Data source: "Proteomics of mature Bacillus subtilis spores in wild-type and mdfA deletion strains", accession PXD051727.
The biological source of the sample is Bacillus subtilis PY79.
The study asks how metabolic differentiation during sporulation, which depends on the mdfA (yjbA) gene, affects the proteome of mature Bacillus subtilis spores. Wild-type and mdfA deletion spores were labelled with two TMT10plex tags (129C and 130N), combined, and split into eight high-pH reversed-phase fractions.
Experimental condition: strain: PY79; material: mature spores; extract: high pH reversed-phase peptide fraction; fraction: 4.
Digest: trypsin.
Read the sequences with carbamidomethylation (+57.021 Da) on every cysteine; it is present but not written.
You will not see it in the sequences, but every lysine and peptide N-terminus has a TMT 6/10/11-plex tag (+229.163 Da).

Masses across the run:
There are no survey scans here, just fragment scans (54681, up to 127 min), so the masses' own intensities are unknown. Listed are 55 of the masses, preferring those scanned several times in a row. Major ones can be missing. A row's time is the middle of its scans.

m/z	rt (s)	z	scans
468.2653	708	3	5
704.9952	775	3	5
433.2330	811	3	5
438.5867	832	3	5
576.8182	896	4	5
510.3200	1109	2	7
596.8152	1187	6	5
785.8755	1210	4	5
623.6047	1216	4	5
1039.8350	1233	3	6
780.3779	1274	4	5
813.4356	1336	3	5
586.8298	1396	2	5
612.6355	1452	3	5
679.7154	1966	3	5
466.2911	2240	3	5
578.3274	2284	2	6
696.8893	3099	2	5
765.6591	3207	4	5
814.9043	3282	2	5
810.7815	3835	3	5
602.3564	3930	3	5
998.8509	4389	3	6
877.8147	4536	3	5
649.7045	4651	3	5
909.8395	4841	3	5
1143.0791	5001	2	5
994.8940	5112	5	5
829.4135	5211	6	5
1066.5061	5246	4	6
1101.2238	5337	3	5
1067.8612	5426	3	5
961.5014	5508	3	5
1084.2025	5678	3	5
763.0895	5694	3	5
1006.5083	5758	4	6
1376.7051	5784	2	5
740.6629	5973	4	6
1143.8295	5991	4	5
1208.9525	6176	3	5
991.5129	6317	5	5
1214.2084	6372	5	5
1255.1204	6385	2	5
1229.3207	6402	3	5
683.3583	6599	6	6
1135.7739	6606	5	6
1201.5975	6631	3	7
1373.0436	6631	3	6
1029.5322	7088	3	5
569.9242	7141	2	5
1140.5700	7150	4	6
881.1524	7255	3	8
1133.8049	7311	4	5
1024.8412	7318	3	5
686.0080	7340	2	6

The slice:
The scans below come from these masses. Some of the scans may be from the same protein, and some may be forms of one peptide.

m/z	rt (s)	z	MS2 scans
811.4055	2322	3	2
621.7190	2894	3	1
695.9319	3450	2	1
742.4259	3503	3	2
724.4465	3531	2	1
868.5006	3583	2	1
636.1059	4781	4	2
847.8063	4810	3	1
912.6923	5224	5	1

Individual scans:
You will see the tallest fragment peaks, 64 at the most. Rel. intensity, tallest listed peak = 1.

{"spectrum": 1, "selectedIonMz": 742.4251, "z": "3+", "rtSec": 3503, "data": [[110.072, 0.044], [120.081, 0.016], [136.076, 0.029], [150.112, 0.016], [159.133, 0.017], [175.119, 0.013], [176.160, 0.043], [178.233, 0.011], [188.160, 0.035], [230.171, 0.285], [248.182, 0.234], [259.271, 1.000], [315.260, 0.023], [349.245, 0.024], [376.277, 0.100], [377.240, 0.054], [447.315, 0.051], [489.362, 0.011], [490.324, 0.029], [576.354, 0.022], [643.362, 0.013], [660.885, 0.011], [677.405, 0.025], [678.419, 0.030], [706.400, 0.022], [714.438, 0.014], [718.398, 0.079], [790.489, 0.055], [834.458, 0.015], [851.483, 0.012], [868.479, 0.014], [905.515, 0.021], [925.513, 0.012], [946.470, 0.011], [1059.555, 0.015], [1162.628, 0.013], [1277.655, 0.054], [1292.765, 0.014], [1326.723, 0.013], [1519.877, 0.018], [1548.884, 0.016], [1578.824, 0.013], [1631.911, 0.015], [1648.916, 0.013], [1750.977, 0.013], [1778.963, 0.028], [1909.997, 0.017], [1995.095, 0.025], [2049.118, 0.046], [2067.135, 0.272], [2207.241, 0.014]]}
What each peak is:
y1: 376.277
y2: 447.315
y3: 576.354
y4: 677.405
y5: 790.489
y6: 905.515
y9: 1519.877
y10: 1648.916
y11++: 868.479
b1: 377.240
b2: 490.324
b4: 706.400
b5: 834.458
b7++: 660.885
b8++: 718.398
b9: 1548.884
b11: 1778.963
b10-H2O: 1631.911
a1: 349.245
a11: 1750.977
imm F: 120.081
cleaved tag: 230.171
Proposed peptide: FLSEQKEDLTEAK
Confidence: firm, 99%

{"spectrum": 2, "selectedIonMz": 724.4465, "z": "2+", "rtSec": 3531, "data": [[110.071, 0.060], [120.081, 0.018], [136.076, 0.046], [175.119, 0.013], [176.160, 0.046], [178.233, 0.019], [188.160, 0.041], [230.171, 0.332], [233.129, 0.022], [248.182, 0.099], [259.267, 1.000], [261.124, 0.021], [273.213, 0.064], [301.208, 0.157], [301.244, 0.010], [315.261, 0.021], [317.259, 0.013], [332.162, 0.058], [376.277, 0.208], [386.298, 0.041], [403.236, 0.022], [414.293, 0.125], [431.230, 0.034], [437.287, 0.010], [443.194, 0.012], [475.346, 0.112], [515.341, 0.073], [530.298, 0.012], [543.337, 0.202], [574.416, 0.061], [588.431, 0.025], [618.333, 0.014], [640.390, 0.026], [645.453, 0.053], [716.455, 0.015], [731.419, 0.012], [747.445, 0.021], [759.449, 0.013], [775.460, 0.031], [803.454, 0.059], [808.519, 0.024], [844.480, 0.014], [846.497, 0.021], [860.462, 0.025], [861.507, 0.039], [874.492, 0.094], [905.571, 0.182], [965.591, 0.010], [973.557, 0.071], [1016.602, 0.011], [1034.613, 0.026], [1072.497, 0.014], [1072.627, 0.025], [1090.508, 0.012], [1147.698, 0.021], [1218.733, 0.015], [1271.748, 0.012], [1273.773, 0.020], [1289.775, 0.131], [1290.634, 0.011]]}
What each peak is:
y1: 376.277
y2: 475.346
y3: 588.431
b4: 618.333
b5: 731.419
b6: 860.462
b7: 973.557
b8: 1072.627
cleaved tag: 230.171
Proposed peptide: SETALELVK
Confidence: good, 90%

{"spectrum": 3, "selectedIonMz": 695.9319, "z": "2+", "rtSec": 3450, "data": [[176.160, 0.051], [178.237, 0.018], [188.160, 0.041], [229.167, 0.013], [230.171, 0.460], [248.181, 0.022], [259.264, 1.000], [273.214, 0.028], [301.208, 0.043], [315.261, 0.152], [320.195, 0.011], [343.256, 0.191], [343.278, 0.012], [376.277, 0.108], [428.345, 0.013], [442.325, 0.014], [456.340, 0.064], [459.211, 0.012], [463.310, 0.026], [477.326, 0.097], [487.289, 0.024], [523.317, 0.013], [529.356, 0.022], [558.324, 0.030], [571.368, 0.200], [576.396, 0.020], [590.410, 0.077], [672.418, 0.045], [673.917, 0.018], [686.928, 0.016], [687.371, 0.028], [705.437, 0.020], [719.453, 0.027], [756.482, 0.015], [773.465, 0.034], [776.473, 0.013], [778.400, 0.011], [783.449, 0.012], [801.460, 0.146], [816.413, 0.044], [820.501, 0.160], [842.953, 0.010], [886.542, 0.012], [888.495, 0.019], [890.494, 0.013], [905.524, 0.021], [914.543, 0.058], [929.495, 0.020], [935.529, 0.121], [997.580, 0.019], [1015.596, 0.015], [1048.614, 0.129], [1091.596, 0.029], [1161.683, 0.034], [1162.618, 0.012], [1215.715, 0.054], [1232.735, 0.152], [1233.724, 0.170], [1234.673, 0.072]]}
What each peak is:
y1: 376.277
y2: 477.326
y3: 590.410
y4: 719.453
y5: 820.501
y6: 935.529
y7: 1048.614
b1: 343.256
b2: 456.340
b3: 571.368
b4: 672.418
b5: 801.460
b6: 914.543
b7: 1015.596
b5-H2O: 783.449
b7-H2O: 997.580
a1: 315.261
a2: 428.345
a5: 773.465
a6: 886.542
precursor-H2O++: 686.928
internal-IDTE: 459.211
cleaved tag: 230.171
Proposed peptide: IIDTEITK
Confidence: firm, 99%

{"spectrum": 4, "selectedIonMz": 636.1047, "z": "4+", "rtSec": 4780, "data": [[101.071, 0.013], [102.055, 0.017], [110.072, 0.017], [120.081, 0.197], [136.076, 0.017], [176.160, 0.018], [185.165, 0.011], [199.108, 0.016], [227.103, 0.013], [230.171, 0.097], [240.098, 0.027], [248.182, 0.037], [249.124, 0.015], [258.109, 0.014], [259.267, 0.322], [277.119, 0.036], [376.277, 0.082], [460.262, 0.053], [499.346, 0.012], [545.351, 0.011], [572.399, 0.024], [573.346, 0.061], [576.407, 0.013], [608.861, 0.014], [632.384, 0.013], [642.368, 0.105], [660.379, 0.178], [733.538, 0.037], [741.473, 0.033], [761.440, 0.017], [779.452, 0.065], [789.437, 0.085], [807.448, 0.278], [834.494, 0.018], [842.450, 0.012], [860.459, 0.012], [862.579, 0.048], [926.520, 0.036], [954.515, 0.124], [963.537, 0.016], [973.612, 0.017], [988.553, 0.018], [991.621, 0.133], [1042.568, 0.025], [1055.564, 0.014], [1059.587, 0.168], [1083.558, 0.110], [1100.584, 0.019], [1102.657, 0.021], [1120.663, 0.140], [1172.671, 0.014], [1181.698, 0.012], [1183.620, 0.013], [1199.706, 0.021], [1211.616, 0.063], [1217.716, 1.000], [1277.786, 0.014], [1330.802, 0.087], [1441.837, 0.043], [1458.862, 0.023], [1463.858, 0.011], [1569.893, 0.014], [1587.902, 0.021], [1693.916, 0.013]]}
What each peak is:
y1: 376.277
y2: 733.538
y3: 862.579
y4: 991.621
y5: 1120.663
y6: 1217.716
y7: 1330.802
y8: 1458.862
y9: 1587.902
b2: 460.262
b3: 573.346
b4: 660.379
b5: 807.448
b6: 954.515
b7: 1083.558
b8: 1211.616
y4-H2O: 973.612
y5-H2O: 1102.657
y6-H2O: 1199.706
y8-NH3: 1441.837
y9-H2O: 1569.893
b4-H2O: 642.368
b5-H2O: 789.437
a3: 545.351
a4: 632.384
a5: 779.452
a6: 926.520
a7: 1055.564
a8: 1183.620
internal-PE-CO: 199.108
internal-PE: 227.103
internal-EQ-H2O: 240.098
internal-FE-CO: 249.124
internal-EQ: 258.109
internal-FE: 277.119
internal-PEEEK: 842.450
imm Q: 101.071
imm E: 102.055
imm F: 120.081
cleaved tag: 230.171
Proposed peptide: TELSFFEQLPEEEKK
Confidence: firm, 99%

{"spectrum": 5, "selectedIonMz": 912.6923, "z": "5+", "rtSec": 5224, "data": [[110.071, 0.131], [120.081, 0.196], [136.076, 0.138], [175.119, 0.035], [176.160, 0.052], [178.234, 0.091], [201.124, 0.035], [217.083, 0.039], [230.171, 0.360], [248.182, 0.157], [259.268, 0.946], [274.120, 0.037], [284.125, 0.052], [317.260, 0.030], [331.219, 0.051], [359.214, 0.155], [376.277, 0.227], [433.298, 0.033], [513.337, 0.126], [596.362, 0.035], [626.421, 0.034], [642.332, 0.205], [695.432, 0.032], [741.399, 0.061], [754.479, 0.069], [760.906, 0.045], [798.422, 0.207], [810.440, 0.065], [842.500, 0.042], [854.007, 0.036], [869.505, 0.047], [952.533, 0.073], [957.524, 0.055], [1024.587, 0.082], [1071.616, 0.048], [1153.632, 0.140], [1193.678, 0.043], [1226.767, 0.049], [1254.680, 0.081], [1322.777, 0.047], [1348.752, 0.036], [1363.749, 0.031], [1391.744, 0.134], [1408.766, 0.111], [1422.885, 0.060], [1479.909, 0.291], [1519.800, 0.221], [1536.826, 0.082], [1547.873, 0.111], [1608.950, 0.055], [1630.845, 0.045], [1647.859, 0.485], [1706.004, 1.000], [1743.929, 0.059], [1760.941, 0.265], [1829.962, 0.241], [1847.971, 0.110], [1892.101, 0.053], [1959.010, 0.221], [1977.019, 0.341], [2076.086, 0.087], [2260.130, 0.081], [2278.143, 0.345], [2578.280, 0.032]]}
What each peak is:
y1: 376.277
y2: 513.337
y3: 626.421
y4: 754.479
y5: 869.505
y6: 1226.767
y8: 1422.885
y9: 1479.909
y10: 1608.950
y11: 1706.004
y13: 1892.101
b1: 359.214
b4: 642.332
b5: 741.399
b6: 798.422
b8: 1024.587
b9: 1153.632
b10: 1254.680
b11: 1391.744
b13-H2O: 1630.845
b14-H2O: 1743.929
a1: 331.219
a11: 1363.749
internal-LS: 201.124
internal-SE: 217.083
internal-PAD: 284.125
imm H: 110.071
imm F: 120.081
cleaved tag: 230.171
Proposed peptide: EPADVGLLETHQ(deam)QLSEVSDLAGFSVPEGPVKDQLHK as its M+1 isotope
Confidence: tentative, 45%
Alternatives: EPADVGLLETHQQ(deam)LSEVSDLAGFSVPEGPVKDQLHK as its M+1 isotope [tentative, 45%]

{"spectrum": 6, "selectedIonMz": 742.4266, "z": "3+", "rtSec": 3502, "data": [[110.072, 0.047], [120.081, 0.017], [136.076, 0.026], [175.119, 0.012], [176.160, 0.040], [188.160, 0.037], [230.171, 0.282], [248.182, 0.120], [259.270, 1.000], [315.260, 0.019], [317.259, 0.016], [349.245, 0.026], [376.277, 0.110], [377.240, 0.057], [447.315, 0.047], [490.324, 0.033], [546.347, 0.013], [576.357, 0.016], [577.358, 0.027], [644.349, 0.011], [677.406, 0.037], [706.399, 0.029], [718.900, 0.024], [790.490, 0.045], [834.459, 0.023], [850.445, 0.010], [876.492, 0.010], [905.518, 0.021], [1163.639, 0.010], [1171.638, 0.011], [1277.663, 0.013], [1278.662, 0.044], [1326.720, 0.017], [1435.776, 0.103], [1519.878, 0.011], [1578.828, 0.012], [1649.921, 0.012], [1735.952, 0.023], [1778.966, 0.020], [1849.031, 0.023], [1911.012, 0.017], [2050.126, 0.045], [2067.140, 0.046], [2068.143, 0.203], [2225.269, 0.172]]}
The same precursor as scan 1 and at about the same time. Recurring here: scan 1's b11, y1, y2, y3, y4, y5, y6 and y9.
What each peak is:
y1: 376.277
y2: 447.315
y3: 576.357
y4: 677.406
y5: 790.490
y6: 905.518
y9: 1519.878
y11: 1735.952
y12: 1849.031
b1: 377.240
b2: 490.324
b3: 577.358
b4: 706.399
b5: 834.459
b10: 1649.921
b11: 1778.966
a1: 349.245
precursor: 2225.269
imm F: 120.081
cleaved tag: 230.171
Proposed peptide: FLSEQKEDLTEAK
Confidence: firm, 99%

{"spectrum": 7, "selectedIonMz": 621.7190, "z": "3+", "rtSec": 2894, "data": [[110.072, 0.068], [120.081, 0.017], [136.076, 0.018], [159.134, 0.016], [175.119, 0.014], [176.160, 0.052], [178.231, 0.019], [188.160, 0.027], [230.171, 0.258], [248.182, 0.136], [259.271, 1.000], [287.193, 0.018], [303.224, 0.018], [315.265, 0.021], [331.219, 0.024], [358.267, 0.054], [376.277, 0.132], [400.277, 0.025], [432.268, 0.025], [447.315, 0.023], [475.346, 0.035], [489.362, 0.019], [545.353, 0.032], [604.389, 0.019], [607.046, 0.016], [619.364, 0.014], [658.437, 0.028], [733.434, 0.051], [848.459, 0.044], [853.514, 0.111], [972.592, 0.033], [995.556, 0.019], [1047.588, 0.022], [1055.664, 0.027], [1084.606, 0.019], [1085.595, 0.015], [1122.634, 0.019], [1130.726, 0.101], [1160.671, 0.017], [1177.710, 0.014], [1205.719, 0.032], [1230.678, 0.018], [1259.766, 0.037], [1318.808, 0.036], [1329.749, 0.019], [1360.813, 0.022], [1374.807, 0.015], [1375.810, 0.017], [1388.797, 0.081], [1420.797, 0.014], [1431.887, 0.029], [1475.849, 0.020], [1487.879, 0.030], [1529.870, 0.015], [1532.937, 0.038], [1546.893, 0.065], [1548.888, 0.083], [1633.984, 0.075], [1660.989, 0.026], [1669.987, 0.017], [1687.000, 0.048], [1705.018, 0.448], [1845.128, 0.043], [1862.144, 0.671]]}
What each peak is:
y1: 376.277
y2: 475.346
y3: 604.389
y4: 733.434
y5: 848.459
y6: 1205.719
y7: 1318.808
y8: 1431.887
y9: 1532.937
b1: 331.219
b2: 432.268
b3: 545.353
b4: 658.437
b6: 1130.726
b7: 1259.766
b9: 1487.879
y1-H2O: 358.267
a1: 303.224
cleaved tag: 230.171
Proposed peptide: TTLLKDEEVK
Confidence: firm, 99%

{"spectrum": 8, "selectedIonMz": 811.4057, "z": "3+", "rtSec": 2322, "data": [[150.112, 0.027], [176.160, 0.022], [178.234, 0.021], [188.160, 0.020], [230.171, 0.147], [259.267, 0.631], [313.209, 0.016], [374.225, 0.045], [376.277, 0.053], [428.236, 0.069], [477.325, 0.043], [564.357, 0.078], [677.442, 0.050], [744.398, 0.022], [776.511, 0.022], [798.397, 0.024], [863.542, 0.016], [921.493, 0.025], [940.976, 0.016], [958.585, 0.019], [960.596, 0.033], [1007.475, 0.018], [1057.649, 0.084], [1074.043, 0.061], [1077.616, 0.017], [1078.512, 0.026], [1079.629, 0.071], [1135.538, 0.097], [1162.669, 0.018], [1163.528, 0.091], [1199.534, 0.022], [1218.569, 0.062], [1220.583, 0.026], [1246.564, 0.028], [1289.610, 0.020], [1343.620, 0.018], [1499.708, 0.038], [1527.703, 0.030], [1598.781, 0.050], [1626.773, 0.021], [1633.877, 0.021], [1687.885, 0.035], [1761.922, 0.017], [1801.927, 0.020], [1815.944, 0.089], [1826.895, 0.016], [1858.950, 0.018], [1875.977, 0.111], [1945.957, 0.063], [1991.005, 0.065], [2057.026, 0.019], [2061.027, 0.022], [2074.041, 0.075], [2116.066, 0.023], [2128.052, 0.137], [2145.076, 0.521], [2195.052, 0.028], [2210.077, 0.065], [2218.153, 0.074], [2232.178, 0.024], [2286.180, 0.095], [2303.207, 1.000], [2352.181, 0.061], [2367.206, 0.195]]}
What each peak is: none
Proposed peptide: unidentified

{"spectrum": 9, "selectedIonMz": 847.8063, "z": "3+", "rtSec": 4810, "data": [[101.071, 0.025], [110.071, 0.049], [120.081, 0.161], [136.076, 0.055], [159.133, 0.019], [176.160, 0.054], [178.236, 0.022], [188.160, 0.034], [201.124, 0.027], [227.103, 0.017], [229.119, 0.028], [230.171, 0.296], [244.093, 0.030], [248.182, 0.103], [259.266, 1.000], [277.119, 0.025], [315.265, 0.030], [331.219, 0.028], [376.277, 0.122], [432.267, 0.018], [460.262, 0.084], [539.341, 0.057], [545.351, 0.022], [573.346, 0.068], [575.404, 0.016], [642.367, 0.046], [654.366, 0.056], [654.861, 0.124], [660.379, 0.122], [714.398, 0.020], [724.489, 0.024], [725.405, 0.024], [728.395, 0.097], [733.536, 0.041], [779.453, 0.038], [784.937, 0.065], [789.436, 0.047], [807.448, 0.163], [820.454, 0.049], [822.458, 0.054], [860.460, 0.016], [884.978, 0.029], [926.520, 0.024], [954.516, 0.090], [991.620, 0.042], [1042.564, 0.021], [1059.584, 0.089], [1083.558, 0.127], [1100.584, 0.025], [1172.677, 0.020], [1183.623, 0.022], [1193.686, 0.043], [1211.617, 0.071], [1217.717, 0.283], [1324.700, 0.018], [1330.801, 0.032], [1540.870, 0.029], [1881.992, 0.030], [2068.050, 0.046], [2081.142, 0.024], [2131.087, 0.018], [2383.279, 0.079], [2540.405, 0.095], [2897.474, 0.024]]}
Same neutral mass as scan 4, in a different charge state and at about the same time. Recurring here: that scan's b6, b7, b8, y1, y2, y4, y6 and y7.
What each peak is:
y1: 376.277
y2: 733.536
y4: 991.620
y6: 1217.717
y7: 1330.801
b1: 331.219
b2: 460.262
b3: 573.346
b4: 660.379
b5: 807.448
b6: 954.516
b7: 1083.558
b8: 1211.617
b9: 1324.700
b4-H2O: 642.367
b5-H2O: 789.436
a2: 432.267
a3: 545.351
a5: 779.453
a6: 926.520
a8: 1183.623
imm Q: 101.071
imm F: 120.081
cleaved tag: 230.171
Proposed peptide: TELSFFEQLPEEEKK
Confidence: firm, 99%

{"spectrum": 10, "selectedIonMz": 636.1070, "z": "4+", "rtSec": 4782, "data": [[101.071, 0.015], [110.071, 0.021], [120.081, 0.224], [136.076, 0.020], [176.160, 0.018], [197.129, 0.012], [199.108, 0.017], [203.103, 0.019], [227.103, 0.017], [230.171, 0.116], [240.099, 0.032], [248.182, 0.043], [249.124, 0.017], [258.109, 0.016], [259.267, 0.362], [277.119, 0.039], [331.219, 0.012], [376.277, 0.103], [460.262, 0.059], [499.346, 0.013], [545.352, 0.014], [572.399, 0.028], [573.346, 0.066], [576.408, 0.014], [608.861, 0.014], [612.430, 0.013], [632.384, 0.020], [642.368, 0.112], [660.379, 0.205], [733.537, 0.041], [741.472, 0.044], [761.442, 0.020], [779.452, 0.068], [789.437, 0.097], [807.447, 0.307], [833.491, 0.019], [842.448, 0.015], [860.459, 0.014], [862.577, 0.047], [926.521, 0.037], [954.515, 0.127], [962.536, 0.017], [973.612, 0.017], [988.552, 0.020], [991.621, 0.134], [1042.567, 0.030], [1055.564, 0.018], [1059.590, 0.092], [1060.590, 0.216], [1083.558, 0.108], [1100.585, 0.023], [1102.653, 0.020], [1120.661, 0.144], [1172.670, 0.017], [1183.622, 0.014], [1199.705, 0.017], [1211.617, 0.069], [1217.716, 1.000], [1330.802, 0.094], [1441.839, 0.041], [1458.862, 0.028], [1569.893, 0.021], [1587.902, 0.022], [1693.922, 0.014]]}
The same neutral mass as scan 9, at another charge and at about the same time. The peaks in common include that scan's b6, b7, b8, y1, y2, y4, y6 and y7.
What each peak is:
y1: 376.277
y2: 733.537
y3: 862.577
y4: 991.621
y5: 1120.661
y6: 1217.716
y7: 1330.802
y8: 1458.862
y9: 1587.902
b1: 331.219
b2: 460.262
b3: 573.346
b4: 660.379
b5: 807.447
b6: 954.515
b7: 1083.558
b8: 1211.617
y4-H2O: 973.612
y5-H2O: 1102.653
y6-H2O: 1199.705
y8-NH3: 1441.839
y9-H2O: 1569.893
b4-H2O: 642.368
b5-H2O: 789.437
a3: 545.352
a4: 632.384
a5: 779.452
a6: 926.521
a7: 1055.564
a8: 1183.622
internal-PE-CO: 199.108
internal-PE: 227.103
internal-EQ-H2O: 240.099
internal-FE-CO: 249.124
internal-EQ: 258.109
internal-FE: 277.119
internal-PEEEK: 842.448
imm Q: 101.071
imm F: 120.081
cleaved tag: 230.171
Proposed peptide: TELSFFEQLPEEEKK
Confidence: firm, 99%

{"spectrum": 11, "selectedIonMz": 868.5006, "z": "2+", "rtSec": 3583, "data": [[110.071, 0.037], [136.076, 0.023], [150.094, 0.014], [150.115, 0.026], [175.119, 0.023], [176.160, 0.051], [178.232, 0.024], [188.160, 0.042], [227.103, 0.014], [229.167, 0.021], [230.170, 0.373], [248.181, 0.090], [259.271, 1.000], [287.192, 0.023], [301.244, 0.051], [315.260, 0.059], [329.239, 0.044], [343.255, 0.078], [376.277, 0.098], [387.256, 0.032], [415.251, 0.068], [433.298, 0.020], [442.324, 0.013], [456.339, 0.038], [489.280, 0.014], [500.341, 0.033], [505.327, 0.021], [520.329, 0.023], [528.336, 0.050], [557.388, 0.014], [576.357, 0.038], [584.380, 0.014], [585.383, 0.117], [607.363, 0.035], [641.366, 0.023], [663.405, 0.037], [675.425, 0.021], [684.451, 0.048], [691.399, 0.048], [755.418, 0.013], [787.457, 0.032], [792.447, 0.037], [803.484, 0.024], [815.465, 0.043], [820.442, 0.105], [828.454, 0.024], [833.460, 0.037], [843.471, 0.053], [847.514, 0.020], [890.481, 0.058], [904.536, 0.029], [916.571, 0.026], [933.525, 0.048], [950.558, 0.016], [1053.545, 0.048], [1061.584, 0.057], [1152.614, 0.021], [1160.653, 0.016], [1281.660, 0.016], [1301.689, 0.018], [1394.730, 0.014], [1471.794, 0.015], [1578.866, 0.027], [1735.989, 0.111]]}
What each peak is:
y1: 376.277
y3: 576.357
y4: 675.425
y5: 803.484
y6: 916.571
b1: 287.192
b2: 415.251
b3: 528.336
b4: 691.399
b5: 820.442
b6: 933.525
b7: 1061.584
b8: 1160.653
a2: 387.256
a3: 500.341
a4: 663.405
a5: 792.447
imm Y: 136.076
cleaved tag: 230.170
Proposed peptide: GQLYELQVAEK
Confidence: firm, 99%
Likely co-fragmented peptide: IIEVYGPESSGK, charge 2, m/z 868.99; its peaks: y2 433.298, b2 456.339, y3 520.329, b3 585.383, y4 607.363, b4 684.451, y6 833.460, b5 847.514, y7 890.481, b6 904.536, y8 1053.545, y9 1152.614, y10 1281.660

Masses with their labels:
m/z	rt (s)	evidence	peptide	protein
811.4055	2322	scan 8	unknown	-
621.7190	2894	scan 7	TTLLKDEEVK	smc
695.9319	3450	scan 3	IIDTEITK	hprK
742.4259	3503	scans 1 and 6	FLSEQKEDLTEAK	smc
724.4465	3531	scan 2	SETALELVK	hprK
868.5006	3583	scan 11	GQLYELQVAEK	smc
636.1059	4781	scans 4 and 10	TELSFFEQLPEEEKK	hprK
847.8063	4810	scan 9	TELSFFEQLPEEEKK	hprK
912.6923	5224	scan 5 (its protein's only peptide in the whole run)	EPADVGLLETHQ(deam)QLSEVSDLAGFSVPEGPVKDQLHK as its M+1 isotope (uncertain)	yjbK (rests on one peptide)

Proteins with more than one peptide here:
- Scans 1, 6, 7 and 11: 3 peptides of Chromosome partition protein Smc (smc, P51834). These scans cover residues 733-743, 921-930 and 1003-1015 of its 1186 residues.
- Scans 2, 3, 4, 9 and 10: 3 peptides of HPr kinase/phosphorylase (hprK, O34483). These scans cover residues 58-72, 160-168 and 253-260 of its 310 residues.